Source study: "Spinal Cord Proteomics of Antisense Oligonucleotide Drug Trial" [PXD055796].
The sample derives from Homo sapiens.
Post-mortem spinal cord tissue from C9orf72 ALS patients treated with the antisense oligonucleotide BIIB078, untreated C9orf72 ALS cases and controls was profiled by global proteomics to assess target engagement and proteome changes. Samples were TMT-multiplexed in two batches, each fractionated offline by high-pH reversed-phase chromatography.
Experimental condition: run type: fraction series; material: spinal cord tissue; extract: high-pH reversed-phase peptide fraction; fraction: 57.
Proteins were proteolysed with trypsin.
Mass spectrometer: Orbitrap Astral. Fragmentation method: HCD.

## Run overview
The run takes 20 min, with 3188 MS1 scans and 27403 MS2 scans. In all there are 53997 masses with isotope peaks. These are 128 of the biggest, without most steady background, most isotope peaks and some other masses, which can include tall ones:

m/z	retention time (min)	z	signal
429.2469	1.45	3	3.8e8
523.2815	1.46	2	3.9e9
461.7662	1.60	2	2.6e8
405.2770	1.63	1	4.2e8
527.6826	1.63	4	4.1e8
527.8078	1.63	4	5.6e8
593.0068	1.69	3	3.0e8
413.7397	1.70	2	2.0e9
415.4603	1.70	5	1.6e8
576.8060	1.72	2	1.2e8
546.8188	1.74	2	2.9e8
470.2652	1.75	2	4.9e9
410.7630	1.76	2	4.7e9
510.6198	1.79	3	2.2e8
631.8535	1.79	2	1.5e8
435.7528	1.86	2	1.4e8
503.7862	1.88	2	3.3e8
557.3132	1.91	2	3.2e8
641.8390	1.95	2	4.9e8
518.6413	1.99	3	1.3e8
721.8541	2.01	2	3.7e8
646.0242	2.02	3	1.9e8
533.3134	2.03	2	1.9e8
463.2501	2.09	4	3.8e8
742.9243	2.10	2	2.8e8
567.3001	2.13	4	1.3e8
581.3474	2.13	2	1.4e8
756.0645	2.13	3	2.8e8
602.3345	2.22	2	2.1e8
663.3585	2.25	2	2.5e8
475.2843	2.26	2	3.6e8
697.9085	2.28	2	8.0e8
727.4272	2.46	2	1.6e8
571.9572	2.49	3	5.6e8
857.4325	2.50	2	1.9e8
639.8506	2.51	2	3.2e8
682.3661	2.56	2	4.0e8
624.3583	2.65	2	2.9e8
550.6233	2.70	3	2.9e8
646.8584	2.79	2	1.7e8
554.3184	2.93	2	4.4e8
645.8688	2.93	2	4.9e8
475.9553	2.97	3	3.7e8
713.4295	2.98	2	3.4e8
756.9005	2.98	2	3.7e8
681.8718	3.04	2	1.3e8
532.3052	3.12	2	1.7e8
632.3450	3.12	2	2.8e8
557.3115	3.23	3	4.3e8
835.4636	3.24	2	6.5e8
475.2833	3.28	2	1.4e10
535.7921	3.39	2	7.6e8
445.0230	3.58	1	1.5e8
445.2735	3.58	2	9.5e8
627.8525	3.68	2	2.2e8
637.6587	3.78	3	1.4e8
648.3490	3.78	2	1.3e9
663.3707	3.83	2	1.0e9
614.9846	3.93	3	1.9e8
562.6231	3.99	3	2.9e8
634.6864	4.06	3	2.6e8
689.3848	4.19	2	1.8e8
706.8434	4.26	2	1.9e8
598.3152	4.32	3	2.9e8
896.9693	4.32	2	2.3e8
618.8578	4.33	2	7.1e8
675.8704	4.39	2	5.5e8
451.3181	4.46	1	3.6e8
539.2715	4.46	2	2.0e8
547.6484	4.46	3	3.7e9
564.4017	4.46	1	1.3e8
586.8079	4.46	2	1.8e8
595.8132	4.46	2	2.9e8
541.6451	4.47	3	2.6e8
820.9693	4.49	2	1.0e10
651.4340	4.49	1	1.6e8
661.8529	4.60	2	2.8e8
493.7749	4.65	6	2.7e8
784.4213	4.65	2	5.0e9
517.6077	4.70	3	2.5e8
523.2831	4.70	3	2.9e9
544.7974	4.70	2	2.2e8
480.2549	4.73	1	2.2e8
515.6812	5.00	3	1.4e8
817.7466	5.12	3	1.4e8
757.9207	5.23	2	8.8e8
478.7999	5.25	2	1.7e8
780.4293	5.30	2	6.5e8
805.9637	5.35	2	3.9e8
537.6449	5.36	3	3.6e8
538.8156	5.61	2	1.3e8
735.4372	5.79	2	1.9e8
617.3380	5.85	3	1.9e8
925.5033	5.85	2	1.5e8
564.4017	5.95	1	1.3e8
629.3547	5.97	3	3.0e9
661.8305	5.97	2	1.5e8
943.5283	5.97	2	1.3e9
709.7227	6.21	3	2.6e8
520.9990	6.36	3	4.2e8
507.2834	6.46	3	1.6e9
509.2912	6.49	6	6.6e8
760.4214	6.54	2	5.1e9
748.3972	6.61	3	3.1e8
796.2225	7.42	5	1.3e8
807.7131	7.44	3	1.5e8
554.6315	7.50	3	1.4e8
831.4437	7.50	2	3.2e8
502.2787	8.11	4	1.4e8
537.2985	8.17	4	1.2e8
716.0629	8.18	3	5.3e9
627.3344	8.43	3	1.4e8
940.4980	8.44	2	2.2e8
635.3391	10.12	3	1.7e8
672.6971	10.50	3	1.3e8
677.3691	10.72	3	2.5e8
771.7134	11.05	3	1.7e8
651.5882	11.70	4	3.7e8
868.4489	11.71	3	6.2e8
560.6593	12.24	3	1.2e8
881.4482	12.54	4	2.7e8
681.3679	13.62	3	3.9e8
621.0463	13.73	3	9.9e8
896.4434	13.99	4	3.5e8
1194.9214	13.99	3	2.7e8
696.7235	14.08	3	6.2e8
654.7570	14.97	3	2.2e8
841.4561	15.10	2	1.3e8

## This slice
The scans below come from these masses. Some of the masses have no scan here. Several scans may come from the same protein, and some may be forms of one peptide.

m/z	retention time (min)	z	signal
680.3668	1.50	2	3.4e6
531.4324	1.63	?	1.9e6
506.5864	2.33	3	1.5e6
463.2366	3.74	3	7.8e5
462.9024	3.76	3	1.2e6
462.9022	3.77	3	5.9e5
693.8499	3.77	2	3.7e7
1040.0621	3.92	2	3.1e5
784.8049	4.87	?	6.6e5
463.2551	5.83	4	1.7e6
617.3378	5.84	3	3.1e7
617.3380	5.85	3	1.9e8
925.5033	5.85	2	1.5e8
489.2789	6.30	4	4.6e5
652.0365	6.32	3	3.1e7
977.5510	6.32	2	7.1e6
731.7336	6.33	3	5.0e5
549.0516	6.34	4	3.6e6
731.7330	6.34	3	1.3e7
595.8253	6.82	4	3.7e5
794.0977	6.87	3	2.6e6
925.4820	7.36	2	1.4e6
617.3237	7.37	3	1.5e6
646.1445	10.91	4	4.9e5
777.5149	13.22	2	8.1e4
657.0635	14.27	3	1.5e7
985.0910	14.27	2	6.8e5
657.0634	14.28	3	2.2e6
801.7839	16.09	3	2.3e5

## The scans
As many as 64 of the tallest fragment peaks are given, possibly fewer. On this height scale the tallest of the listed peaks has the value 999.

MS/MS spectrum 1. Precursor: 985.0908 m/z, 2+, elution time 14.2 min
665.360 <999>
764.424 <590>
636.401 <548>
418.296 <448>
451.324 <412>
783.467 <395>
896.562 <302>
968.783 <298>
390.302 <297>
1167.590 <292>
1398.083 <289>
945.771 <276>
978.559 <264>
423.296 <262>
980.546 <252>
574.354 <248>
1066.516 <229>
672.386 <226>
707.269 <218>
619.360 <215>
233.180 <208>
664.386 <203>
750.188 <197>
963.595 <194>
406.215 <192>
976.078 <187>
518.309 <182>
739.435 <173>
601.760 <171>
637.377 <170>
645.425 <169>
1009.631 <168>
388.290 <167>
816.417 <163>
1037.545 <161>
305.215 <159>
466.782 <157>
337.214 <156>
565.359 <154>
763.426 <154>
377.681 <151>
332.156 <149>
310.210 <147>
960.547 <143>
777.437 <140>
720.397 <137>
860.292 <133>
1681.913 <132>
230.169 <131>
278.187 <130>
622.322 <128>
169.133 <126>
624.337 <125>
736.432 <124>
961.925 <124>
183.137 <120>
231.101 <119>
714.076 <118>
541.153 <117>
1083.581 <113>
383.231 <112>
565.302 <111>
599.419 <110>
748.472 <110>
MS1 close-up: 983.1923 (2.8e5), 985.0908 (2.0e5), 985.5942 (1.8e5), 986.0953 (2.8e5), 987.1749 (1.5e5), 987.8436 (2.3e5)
Top candidate: (+304.21)-LSC(+57.02)VPVLIFANK(+304.21)
Confidence in the match: firm, 99%
Other candidates: n/a
Ion assignments: 305.215 -> cleaved tag, 310.210 -> int. PVL, 390.302 -> a1, 418.296 -> b1, 423.296 -> int. PVLI, 451.324 -> y1, 565.359 -> y2, 636.401 -> y3, 665.360 -> b3, 736.432 -> a4, 764.424 -> b4, 783.467 -> y4, 896.562 -> y5, 960.547 -> b6, 976.078 -> parent-H2O²⁺, 1009.631 -> y6

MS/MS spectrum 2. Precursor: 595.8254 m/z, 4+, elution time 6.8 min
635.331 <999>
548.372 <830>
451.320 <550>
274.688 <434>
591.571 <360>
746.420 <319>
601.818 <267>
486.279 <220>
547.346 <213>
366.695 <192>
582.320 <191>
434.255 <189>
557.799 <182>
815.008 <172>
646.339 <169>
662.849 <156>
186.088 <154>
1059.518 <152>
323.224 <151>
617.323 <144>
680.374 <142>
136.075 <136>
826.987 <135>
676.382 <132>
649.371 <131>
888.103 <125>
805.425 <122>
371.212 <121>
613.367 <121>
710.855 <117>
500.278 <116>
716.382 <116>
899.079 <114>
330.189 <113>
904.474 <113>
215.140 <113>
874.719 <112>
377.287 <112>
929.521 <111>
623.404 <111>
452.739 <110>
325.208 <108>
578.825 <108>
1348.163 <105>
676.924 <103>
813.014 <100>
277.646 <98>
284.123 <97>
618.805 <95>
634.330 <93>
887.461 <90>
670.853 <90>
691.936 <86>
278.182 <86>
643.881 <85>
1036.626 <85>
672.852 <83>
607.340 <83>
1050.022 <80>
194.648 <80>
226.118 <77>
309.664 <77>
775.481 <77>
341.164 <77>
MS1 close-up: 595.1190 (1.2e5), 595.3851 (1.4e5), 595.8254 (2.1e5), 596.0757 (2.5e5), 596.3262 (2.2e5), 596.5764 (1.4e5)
Top candidate: (+304.21)-ESNPATINAATELDTPK(+304.21)
Confidence in the match: good, 90%
Other candidates: n/a
Ion assignments: 274.688 -> y2²⁺, 325.208 -> y3²⁺, 434.255 -> b1, 451.320 -> y1, 548.372 -> y2, 591.571 -> parent-NH3⁴⁺, 607.340 -> a3, 617.323 -> b3-H2O, 635.331 -> b3, 904.474 -> b6

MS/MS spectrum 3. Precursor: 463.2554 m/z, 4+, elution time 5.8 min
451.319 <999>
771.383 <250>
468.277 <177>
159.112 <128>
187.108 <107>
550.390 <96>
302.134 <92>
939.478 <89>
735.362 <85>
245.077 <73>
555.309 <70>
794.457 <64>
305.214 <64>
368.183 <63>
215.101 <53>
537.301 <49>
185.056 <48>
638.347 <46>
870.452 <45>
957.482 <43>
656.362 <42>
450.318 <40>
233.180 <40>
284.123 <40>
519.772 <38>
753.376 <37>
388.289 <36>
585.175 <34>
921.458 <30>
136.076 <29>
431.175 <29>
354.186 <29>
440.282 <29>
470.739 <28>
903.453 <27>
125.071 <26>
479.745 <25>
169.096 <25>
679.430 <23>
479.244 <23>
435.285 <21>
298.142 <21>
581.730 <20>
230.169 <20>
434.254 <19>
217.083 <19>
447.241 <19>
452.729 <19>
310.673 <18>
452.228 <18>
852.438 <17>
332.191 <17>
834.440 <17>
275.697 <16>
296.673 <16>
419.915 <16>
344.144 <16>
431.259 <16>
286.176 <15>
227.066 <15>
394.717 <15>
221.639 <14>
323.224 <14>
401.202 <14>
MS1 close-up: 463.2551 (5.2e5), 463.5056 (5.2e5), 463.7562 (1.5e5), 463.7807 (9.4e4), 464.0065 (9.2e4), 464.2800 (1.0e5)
Top candidate: (+304.21)-YSTDVSVDEVK(+304.21)
Confidence in the match: firm, 99%
Other candidates: n/a
Ion assignments: 136.076 -> Imm-Y, 159.112 -> int. VS-CO, 169.096 -> int. VS-H2O, 187.108 -> int. VS, 215.101 -> int. DV, 217.083 -> int. TD, 227.066 -> int. DE-H2O, 245.077 -> int. DE, 275.697 -> y2²⁺, 284.123 -> int. DVS-H2O, 286.176 -> int. VSV, 302.134 -> int. DVS, 305.214 -> cleaved tag, 344.144 -> int. VDE, 401.202 -> int. DVSV, 431.175 -> int. SVDE, 440.282 -> a1, 451.319 -> y1, 468.277 -> b1, 537.301 -> b2-H2O, 550.390 -> y2, 555.309 -> b2, 638.347 -> b3-H2O, 656.362 -> b3, 679.430 -> y3, 753.376 -> b4-H2O, 771.383 -> b4, 794.457 -> y4, 852.438 -> b5-H2O, 870.452 -> b5, 939.478 -> b6-H2O, 957.482 -> b6

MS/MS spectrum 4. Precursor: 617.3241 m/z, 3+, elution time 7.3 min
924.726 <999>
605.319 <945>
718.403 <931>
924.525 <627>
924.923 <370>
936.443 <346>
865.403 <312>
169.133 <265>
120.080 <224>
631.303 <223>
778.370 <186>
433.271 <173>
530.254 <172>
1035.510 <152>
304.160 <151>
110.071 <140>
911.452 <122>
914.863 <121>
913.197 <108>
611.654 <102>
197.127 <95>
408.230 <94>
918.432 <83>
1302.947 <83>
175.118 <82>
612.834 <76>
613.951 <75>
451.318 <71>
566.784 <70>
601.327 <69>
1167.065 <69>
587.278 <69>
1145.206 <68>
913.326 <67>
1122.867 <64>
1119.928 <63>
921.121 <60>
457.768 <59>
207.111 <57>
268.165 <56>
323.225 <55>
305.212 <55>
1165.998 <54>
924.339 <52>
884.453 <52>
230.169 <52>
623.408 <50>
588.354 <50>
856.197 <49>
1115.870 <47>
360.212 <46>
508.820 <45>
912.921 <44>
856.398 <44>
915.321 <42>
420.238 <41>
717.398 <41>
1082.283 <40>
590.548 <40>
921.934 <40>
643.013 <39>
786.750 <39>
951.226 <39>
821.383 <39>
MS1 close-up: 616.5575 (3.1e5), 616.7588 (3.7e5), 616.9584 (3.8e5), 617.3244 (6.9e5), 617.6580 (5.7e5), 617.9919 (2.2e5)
Top candidate: (+304.21)-QGDLPVASFTPEER
Confidence in the match: firm, 99%
Other candidates: n/a
Ion assignments: 120.080 -> Imm-F, 169.133 -> int. PV-CO, 175.118 -> y1, 197.127 -> int. PV, 268.165 -> int. PVA, 304.160 -> y2, 305.212 -> cleaved tag, 433.271 -> b1, 530.254 -> y4, 566.784 -> y10²⁺, 605.319 -> b3, 631.303 -> y5, 718.403 -> b4, 778.370 -> y6, 865.403 -> y7, 918.432 -> y8-H2O, 936.443 -> y8, 1035.510 -> y9

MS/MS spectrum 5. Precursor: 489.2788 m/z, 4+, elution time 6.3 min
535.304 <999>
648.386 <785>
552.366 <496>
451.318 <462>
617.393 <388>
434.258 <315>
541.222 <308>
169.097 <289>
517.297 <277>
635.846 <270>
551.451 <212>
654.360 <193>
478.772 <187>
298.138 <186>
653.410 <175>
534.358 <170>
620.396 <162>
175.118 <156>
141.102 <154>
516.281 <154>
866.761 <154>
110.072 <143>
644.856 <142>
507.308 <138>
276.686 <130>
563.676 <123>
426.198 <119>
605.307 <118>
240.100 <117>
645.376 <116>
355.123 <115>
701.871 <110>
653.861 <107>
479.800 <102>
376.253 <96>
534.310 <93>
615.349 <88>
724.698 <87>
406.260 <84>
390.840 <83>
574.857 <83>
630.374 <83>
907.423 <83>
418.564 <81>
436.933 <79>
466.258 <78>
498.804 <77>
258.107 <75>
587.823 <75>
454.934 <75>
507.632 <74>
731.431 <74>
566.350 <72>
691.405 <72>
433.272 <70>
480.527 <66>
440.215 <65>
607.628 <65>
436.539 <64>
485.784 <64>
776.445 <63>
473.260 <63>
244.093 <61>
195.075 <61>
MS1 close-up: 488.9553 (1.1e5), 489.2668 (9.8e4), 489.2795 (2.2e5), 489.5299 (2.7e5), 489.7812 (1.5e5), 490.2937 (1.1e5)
Top candidate: (+304.21)-ETLPAEQDLTTK(+304.21)
Confidence in the match: firm, 99%
Other candidates: n/a
Ion assignments: 141.102 -> int. PA-CO, 169.097 -> int. PA, 244.093 -> int. QD, 258.107 -> int. EQ, 276.686 -> y2²⁺, 298.138 -> int. PAE, 406.260 -> a1, 426.198 -> int. PAEQ, 434.258 -> b1, 451.318 -> y1, 507.308 -> a2, 517.297 -> b2-H2O, 534.358 -> y2-H2O, 535.304 -> b2, 541.222 -> int. PAEQD, 552.366 -> y2, 620.396 -> a3, 630.374 -> b3-H2O, 644.856 -> y9-H2O²⁺, 648.386 -> b3, 653.410 -> y3, 653.861 -> y9²⁺

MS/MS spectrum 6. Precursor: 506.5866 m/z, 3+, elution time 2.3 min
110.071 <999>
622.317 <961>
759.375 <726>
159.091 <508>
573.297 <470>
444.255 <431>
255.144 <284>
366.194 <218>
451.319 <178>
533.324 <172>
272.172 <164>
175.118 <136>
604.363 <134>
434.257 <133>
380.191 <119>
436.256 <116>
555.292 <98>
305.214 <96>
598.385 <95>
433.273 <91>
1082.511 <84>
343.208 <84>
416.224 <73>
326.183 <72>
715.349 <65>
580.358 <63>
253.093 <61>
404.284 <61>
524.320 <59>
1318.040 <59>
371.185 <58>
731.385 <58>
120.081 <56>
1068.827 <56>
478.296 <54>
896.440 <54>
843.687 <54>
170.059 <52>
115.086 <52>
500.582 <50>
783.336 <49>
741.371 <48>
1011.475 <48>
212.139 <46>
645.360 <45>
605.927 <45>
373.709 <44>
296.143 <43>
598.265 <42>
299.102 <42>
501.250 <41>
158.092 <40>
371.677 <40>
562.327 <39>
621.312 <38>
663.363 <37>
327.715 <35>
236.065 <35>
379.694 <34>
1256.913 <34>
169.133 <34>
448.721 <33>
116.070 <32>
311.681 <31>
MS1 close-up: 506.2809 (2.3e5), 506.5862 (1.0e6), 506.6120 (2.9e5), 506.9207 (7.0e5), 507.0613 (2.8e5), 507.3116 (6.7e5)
Top candidate: (+304.21)-MADHWETAPR
Confidence in the match: firm, 99%
Other candidates: n/a
Ion assignments: 110.071 -> Imm-H, 158.092 -> y1-NH3, 159.091 -> Imm-W, 175.118 -> y1, 253.093 -> int. DH, 255.144 -> y2-NH3, 272.172 -> y2, 305.214 -> cleaved tag, 326.183 -> y3-NH3, 343.208 -> y3, 371.185 -> b4-H2O²⁺, 371.677 -> y6-NH3²⁺, 380.191 -> b4²⁺, 436.256 -> b1, 444.255 -> y4, 448.721 -> y7²⁺, 500.582 -> parent-H2O³⁺, 555.292 -> y5-H2O, 573.297 -> y5, 622.317 -> b3, 731.385 -> a4, 741.371 -> b4-H2O, 759.375 -> b4, 896.440 -> y7, 1011.475 -> y8, 1082.511 -> y9

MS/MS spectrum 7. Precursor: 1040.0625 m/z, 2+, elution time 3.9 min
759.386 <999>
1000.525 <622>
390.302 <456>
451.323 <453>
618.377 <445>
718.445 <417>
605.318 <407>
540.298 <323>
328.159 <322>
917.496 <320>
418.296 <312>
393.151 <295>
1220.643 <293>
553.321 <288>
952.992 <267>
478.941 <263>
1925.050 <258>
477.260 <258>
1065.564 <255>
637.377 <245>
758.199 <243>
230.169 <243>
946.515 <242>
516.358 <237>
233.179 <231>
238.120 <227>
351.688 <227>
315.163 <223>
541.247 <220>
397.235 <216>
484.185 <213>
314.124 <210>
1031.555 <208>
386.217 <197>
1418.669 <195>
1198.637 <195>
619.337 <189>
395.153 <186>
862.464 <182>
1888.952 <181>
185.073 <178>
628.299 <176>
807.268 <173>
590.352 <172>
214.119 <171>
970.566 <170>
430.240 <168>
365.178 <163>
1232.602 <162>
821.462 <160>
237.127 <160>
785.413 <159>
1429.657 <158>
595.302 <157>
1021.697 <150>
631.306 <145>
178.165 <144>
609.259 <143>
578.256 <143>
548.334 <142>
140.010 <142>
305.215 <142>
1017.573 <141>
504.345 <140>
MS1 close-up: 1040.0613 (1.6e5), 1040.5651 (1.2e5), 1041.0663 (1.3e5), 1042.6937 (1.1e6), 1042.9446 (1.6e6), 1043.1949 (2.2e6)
Top candidate: (+304.21)-IAEGANGPTTPEADK(+304.21)
Confidence in the match: tentative, 60%
Other candidates: n/a
Ion assignments: 305.215 -> cleaved tag, 390.302 -> a1, 418.296 -> b1, 451.323 -> y1, 548.334 -> y2-H2O, 618.377 -> b3, 637.377 -> y3, 917.496 -> b7, 946.515 -> y6-H2O, 1031.555 -> parent-NH3²⁺, 1065.564 -> y7, 1198.637 -> b10-H2O

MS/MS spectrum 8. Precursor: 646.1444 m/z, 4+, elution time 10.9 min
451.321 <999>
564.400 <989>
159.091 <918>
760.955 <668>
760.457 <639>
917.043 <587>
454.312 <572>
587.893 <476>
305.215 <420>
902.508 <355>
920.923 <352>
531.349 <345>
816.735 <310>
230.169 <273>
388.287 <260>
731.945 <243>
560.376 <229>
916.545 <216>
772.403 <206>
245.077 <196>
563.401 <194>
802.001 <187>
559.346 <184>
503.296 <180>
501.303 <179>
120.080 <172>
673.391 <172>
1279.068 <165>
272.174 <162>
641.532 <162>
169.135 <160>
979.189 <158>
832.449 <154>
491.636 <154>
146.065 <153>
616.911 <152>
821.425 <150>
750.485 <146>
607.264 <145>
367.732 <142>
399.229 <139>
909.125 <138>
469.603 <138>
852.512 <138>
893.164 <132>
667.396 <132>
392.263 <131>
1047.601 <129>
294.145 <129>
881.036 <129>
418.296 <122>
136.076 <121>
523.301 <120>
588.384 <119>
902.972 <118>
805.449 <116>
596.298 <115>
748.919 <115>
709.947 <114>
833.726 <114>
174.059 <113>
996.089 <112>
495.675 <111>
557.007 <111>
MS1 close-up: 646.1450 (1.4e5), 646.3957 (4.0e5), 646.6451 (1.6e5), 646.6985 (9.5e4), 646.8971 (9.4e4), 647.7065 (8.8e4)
Top candidate: (+304.21)-LGK(+304.21)PGLGGSSGLAGAWLK(+304.21)
Confidence in the match: firm, 99%
Other candidates: n/a
Ion assignments: 159.091 -> Imm-W, 305.215 -> cleaved tag, 418.296 -> b1, 451.321 -> y1, 454.312 -> b3²⁺, 531.349 -> b5²⁺, 564.400 -> y2, 587.893 -> b6²⁺, 731.945 -> b10²⁺, 750.485 -> y3, 760.457 -> b11²⁺, 760.955 -> y13²⁺, 852.512 -> b13²⁺, 881.036 -> b14²⁺, 916.545 -> b15²⁺

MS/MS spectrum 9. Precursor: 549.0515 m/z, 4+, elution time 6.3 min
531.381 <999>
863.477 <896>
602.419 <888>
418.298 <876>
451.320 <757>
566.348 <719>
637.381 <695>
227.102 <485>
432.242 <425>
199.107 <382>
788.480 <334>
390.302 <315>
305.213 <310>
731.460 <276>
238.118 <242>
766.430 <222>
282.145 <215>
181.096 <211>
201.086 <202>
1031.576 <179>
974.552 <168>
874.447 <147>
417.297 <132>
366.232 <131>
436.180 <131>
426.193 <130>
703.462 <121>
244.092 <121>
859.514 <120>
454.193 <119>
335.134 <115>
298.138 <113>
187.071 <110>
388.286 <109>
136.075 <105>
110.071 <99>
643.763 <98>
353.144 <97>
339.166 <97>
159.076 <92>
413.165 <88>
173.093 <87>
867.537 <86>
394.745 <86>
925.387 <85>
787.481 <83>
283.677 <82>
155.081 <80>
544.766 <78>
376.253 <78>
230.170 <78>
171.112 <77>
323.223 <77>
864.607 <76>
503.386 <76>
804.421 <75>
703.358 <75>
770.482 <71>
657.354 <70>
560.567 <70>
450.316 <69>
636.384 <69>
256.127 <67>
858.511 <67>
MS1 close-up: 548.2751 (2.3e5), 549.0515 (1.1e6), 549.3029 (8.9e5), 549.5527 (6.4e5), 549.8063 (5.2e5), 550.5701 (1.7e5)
Top candidate: (+304.21)-IIAEGAN(+0.98)GPTTPEADK(+304.21)
Confidence in the match: firm, 99%
Other candidates: n/a
Ion assignments: 155.081 -> int. GP, 159.076 -> int. EG-CO, 171.112 -> int. PT-CO, 173.093 -> int. AE-CO, 181.096 -> int. PT-H2O, 187.071 -> int. EG, 199.107 -> int. PT, 201.086 -> int. AE, 227.102 -> int. PE, 238.118 -> int. GPT-H2O, 244.092 -> int. GAN(+0.98), 256.127 -> int. GPT, 283.677 -> y2²⁺, 298.138 -> int. PEA, 305.213 -> cleaved tag, 390.302 -> a1, 413.165 -> int. PEAD, 418.298 -> b1, 432.242 -> y5²⁺, 451.320 -> y1, 503.386 -> a2, 531.381 -> b2, 566.348 -> y2, 602.419 -> b3, 637.381 -> y3, 703.358 -> y11²⁺, 703.462 -> a4, 731.460 -> b4, 766.430 -> y4, 770.482 -> b5-H2O, 788.480 -> b5, 859.514 -> b6, 863.477 -> y5, 974.552 -> b7, 1031.576 -> b8

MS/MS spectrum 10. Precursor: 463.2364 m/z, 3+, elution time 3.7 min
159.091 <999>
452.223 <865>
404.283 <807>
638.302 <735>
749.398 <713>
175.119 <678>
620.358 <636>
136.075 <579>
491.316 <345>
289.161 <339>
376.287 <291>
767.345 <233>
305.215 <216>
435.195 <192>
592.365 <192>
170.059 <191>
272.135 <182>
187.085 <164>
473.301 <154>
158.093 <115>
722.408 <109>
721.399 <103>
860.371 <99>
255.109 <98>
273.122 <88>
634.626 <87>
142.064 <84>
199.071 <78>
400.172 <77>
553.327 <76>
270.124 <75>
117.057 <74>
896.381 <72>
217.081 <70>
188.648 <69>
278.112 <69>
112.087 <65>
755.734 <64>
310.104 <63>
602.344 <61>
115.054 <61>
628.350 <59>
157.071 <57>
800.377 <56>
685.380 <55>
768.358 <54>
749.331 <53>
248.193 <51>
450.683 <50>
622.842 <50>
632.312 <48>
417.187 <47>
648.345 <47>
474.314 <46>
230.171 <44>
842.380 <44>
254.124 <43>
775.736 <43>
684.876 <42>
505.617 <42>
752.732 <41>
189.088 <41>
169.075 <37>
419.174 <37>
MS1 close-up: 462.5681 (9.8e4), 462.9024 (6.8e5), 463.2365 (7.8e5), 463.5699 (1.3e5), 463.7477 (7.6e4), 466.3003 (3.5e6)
Top candidate: (+304.21)-VSEEWYNR via the M+1 peak
Confidence in the match: firm, 99%
Other candidates: n/a
Ion assignments: 112.087 -> Imm-R-NH3, 136.075 -> Imm-Y, 158.093 -> y1-NH3, 159.091 -> Imm-W, 175.119 -> y1, 189.088 -> int. SE-CO, 199.071 -> int. SE-H2O, 217.081 -> int. SE, 272.135 -> y2-NH3, 278.112 -> int. YN, 289.161 -> y2, 305.215 -> cleaved tag, 376.287 -> a1, 404.283 -> b1, 435.195 -> y3-NH3, 452.223 -> y3, 473.301 -> b2-H2O, 491.316 -> b2, 592.365 -> a3, 602.344 -> b3-H2O, 620.358 -> b3, 638.302 -> y4, 721.399 -> a4, 722.408 -> a4+i, 749.331 -> y5-H2O, 749.398 -> b4, 767.345 -> y5, 896.381 -> y6

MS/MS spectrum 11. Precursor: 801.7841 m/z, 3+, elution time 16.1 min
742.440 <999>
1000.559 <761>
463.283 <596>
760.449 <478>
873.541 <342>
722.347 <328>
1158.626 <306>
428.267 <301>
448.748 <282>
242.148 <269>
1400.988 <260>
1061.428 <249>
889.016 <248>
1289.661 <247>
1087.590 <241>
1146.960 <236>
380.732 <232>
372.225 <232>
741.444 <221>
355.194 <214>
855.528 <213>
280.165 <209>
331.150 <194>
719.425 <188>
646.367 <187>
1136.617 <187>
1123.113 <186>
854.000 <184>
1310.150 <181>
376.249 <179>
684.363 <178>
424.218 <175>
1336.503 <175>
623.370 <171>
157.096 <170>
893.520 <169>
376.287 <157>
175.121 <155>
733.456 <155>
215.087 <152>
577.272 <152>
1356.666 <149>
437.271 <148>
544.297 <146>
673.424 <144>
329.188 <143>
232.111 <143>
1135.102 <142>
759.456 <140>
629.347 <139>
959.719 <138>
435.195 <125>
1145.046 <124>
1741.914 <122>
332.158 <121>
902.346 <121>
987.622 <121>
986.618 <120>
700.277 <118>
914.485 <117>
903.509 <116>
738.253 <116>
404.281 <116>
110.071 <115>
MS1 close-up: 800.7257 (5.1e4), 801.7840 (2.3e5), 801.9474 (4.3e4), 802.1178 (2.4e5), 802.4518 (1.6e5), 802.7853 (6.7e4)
Top candidate: (+304.21)-ASPLSLLQMASPSGLC(+57.02)VLVR
Confidence in the match: firm, 99%
Other candidates: n/a
Ion assignments: 175.121 -> y1, 242.148 -> int. LQ, 355.194 -> int. PSGL, 376.249 -> b1, 463.283 -> b2, 544.297 -> y10²⁺, 629.347 -> y5-NH3, 646.367 -> y5, 673.424 -> b4, 742.440 -> b5-H2O, 759.456 -> y6, 760.449 -> b5, 855.528 -> b6-H2O, 873.541 -> b6, 903.509 -> y8, 986.618 -> b7, 987.622 -> b7+i, 1000.559 -> y9, 1087.590 -> y10, 1158.626 -> y11, 1289.661 -> y12

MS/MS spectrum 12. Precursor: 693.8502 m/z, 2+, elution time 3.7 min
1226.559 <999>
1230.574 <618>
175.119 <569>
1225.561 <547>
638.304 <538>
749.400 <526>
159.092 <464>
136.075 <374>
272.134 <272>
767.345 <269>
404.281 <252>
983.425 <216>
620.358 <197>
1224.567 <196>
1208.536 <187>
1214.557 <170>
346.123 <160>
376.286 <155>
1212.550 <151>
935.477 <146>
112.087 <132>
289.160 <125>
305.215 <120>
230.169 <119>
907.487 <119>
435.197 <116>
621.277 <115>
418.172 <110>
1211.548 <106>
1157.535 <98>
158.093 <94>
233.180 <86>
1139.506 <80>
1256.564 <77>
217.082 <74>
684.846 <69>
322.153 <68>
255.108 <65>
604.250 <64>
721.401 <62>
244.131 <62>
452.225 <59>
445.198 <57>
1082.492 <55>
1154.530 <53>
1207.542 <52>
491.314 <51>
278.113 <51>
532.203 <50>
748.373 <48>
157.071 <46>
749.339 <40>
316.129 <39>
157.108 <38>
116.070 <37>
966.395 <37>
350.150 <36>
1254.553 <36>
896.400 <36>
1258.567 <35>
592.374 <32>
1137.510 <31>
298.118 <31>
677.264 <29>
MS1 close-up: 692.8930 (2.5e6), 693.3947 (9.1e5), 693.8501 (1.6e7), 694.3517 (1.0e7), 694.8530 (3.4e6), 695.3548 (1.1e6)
Top candidate: (+304.21)-VSEEWYNR
Confidence in the match: firm, 99%
Other candidates: n/a
Ion assignments: 112.087 -> Imm-R-NH3, 136.075 -> Imm-Y, 157.108 -> y1-H2O, 158.093 -> y1-NH3, 159.092 -> Imm-W, 175.119 -> y1, 217.082 -> int. SE, 272.134 -> y2-NH3, 278.113 -> int. YN, 289.160 -> y2, 298.118 -> int. EW-H2O, 305.215 -> cleaved tag, 316.129 -> int. EW, 322.153 -> int. WY-CO, 346.123 -> int. SEE, 350.150 -> int. WY, 376.286 -> a1, 404.281 -> b1, 435.197 -> y3-NH3, 452.225 -> y3, 491.314 -> b2, 532.203 -> int. SEEW, 620.358 -> b3, 621.277 -> y4-NH3, 638.304 -> y4, 684.846 -> parent-H2O²⁺, 721.401 -> a4, 749.339 -> y5-H2O, 749.400 -> b4, 767.345 -> y5, 907.487 -> a5, 935.477 -> b5, 966.395 -> y7-NH3, 983.425 -> y7

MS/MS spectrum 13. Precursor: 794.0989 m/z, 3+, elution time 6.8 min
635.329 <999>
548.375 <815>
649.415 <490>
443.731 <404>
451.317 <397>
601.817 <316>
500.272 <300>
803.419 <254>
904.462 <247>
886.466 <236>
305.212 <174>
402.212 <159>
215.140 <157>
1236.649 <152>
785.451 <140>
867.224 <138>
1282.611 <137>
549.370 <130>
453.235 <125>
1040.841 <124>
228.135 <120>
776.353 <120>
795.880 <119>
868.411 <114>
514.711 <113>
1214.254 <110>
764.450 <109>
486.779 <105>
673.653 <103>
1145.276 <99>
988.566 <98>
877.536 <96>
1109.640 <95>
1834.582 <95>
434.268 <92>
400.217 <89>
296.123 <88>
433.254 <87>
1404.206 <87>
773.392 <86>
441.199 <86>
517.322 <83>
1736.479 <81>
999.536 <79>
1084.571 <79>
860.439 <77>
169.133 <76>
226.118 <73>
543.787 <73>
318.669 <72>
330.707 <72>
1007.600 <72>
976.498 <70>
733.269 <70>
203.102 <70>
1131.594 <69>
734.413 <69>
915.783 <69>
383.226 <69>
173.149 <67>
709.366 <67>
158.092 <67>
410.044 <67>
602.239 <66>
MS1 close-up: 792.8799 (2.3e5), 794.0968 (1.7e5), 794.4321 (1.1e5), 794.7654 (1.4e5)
The same neutral mass as scan 2, at another charge and at about the same time. Shared peaks include scan 2's b3, b6, y1 and y2.
Top candidate: (+304.21)-ESNPATINAATELDTPK(+304.21)
Confidence in the match: firm, 99%
Other candidates: n/a
Ion assignments: 215.140 -> int. TI, 228.135 -> int. IN, 305.212 -> cleaved tag, 383.226 -> int. PATI, 400.217 -> int. ATIN, 451.317 -> y1, 548.375 -> y2, 635.329 -> b3, 649.415 -> y3, 764.450 -> y4, 803.419 -> b5, 877.536 -> y5, 886.466 -> b6-H2O, 904.462 -> b6, 988.566 -> y6-H2O, 999.536 -> b7-H2O, 1131.594 -> b8

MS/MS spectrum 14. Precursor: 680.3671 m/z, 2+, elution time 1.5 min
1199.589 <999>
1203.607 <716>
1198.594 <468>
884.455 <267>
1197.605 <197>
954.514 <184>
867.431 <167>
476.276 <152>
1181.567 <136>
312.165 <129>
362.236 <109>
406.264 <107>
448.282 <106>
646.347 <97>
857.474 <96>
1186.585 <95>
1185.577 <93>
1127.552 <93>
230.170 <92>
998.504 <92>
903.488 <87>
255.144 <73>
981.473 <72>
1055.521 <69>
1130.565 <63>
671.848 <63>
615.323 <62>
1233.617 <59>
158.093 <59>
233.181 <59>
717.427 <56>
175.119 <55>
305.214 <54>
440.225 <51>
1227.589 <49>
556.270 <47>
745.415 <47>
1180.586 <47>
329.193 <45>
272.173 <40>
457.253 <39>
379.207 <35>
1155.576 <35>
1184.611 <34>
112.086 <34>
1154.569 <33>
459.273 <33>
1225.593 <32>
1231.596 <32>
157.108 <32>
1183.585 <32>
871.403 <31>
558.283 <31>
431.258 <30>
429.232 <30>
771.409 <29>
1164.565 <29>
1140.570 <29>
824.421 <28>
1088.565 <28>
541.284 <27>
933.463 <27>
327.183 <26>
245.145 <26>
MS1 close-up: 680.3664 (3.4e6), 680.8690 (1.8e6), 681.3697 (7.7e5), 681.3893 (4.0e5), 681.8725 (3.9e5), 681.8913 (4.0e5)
Top candidate: (+304.21)-GNP(+15.99)GVGTQGPR
Confidence in the match: good, 90%
Other candidates: n/a
Ion assignments: 112.086 -> Imm-R-NH3, 157.108 -> y1-H2O, 158.093 -> y1-NH3, 175.119 -> y1, 255.144 -> y2-NH3, 272.173 -> y2, 305.214 -> cleaved tag, 312.165 -> y3-NH3, 329.193 -> y3, 362.236 -> b1, 440.225 -> y4-NH3, 448.282 -> a2, 457.253 -> y4, 476.276 -> b2, 556.270 -> int. P(+15.99)GVGTQ, 615.323 -> y6, 646.347 -> b4, 671.848 -> parent-NH3²⁺, 745.415 -> b5, 771.409 -> y8, 867.431 -> y9-NH3, 884.455 -> y9, 903.488 -> b7, 981.473 -> y10-NH3, 998.504 -> y10, 1088.565 -> b9

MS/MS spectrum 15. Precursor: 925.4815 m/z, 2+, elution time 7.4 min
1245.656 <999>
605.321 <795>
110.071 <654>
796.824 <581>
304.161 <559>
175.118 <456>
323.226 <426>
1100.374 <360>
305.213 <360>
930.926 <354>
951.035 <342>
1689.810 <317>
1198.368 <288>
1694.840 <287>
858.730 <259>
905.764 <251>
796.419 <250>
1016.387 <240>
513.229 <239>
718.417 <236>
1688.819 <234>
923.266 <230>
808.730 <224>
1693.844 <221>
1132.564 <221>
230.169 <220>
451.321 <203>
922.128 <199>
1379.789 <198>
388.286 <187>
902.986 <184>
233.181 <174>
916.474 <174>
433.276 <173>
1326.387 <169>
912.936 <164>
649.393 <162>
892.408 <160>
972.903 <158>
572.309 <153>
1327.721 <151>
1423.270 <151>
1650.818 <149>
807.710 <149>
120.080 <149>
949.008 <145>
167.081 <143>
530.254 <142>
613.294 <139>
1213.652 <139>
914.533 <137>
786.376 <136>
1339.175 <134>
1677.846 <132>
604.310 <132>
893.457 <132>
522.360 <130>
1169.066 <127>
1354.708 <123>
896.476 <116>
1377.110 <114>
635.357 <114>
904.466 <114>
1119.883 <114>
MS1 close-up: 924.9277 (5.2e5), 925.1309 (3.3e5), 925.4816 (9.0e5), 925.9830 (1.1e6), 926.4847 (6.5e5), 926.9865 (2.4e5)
Same neutral mass as scan 4, in a different charge state and at about the same time. Shared peaks include that scan's b1, b3, b4, y1, y2 and y4.
Top candidate: (+304.21)-QGDLPVASFTPEER
Confidence in the match: firm, 99%
Other candidates: n/a
Ion assignments: 120.080 -> Imm-F, 175.118 -> y1, 304.161 -> y2, 305.213 -> cleaved tag, 433.276 -> b1, 513.229 -> y4-NH3, 530.254 -> y4, 605.321 -> b3, 613.294 -> y5-H2O, 718.417 -> b4, 914.533 -> b6, 916.474 -> parent-H2O²⁺, 1132.564 -> y10, 1245.656 -> y11

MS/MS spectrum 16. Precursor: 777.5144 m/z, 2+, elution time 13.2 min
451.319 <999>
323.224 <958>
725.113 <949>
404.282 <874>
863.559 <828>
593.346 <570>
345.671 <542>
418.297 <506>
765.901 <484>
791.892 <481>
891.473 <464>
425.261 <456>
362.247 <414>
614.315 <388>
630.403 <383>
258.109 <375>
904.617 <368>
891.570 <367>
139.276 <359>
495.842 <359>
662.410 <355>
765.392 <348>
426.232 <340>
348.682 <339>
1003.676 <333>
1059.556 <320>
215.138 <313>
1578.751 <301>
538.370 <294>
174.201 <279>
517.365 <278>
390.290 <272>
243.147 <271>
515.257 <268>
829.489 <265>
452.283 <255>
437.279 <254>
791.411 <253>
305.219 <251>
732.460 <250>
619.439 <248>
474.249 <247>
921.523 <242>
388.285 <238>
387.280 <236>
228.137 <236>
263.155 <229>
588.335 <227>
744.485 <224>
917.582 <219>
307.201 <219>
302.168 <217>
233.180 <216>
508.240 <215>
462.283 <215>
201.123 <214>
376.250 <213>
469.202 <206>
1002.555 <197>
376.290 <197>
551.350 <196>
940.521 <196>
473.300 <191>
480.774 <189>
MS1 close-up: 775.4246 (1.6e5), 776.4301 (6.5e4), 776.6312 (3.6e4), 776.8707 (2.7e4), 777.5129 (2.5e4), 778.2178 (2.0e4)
Top candidate: (+304.21)-VFVQILVK(+304.21)
Confidence in the match: fair, 65%
Other candidates: n/a
Ion assignments: 376.290 -> a1, 404.282 -> b1, 451.319 -> y1, 551.350 -> b2, 891.570 -> b5, 904.617 -> y5, 1003.676 -> y6

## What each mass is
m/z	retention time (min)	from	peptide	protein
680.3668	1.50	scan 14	(+304.21)-GNP(+15.99)GVGTQGPR	COL14A1
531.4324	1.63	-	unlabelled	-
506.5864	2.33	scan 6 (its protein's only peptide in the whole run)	(+304.21)-MADHWETAPR	YLPM1 (rests on one peptide)
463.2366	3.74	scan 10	(+304.21)-VSEEWYNR via the M+1 peak	COL14A1
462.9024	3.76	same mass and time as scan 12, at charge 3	(+304.21)-VSEEWYNR	COL14A1
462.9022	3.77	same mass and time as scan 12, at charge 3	(+304.21)-VSEEWYNR	COL14A1
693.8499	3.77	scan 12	(+304.21)-VSEEWYNR	COL14A1
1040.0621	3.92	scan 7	(+304.21)-IAEGANGPTTPEADK(+304.21) (uncertain)	GLUD1 (or a close relative), if the peptide is right
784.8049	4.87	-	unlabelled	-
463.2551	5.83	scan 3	(+304.21)-YSTDVSVDEVK(+304.21)	GLUD1 (or a close relative)
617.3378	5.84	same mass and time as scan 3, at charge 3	(+304.21)-YSTDVSVDEVK(+304.21)	GLUD1 (or a close relative)
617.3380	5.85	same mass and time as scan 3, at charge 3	(+304.21)-YSTDVSVDEVK(+304.21)	GLUD1 (or a close relative)
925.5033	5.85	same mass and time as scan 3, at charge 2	(+304.21)-YSTDVSVDEVK(+304.21)	GLUD1 (or a close relative)
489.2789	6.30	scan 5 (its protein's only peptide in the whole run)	(+304.21)-ETLPAEQDLTTK(+304.21)	PSMA1 (rests on one peptide)
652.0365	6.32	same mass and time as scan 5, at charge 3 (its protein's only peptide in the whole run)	(+304.21)-ETLPAEQDLTTK(+304.21)	PSMA1 (rests on one peptide)
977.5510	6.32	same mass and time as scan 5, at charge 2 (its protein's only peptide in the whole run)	(+304.21)-ETLPAEQDLTTK(+304.21)	PSMA1 (rests on one peptide)
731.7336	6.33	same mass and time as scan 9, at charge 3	(+304.21)-IIAEGAN(+0.98)GPTTPEADK(+304.21)	GLUD1 (or a close relative)
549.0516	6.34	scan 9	(+304.21)-IIAEGAN(+0.98)GPTTPEADK(+304.21)	GLUD1 (or a close relative)
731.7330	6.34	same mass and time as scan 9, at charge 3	(+304.21)-IIAEGAN(+0.98)GPTTPEADK(+304.21)	GLUD1 (or a close relative)
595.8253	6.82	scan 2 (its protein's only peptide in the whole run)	(+304.21)-ESNPATINAATELDTPK(+304.21)	TNC (rests on one peptide)
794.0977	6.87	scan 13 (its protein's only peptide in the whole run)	(+304.21)-ESNPATINAATELDTPK(+304.21)	TNC (rests on one peptide)
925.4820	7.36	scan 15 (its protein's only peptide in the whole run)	(+304.21)-QGDLPVASFTPEER	EPM2AIP1 (rests on one peptide)
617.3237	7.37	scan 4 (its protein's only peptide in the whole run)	(+304.21)-QGDLPVASFTPEER	EPM2AIP1 (rests on one peptide)
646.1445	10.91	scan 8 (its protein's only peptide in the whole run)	(+304.21)-LGK(+304.21)PGLGGSSGLAGAWLK(+304.21)	MGMT (rests on one peptide)
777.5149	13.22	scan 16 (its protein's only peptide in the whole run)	(+304.21)-VFVQILVK(+304.21) (uncertain)	WDFY3, if the peptide is right (rests on one peptide)
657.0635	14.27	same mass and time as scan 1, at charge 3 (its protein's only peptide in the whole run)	(+304.21)-LSC(+57.02)VPVLIFANK(+304.21)	ARL3 (rests on one peptide)
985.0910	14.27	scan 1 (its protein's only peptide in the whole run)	(+304.21)-LSC(+57.02)VPVLIFANK(+304.21)	ARL3 (rests on one peptide)
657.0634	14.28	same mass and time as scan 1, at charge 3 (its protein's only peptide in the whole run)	(+304.21)-LSC(+57.02)VPVLIFANK(+304.21)	ARL3 (rests on one peptide)
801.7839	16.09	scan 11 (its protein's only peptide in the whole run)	(+304.21)-ASPLSLLQMASPSGLC(+57.02)VLVR	EXD2 (rests on one peptide)

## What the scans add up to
- Scans 3 and 9: 2 peptides of Glutamate dehydrogenase 1, mitochondrial (GLUD1, P00367). These scans cover residues 152-162 and 400-415 of its 558 residues. Each could also come from a close relative. Scan 7 may belong here too.
- Scans 10, 12 and 14: 2 peptides of Collagen alpha-1(XIV) chain (COL14A1, Q05707). These scans cover residues 837-844 and 1702-1712 of its 1796 residues.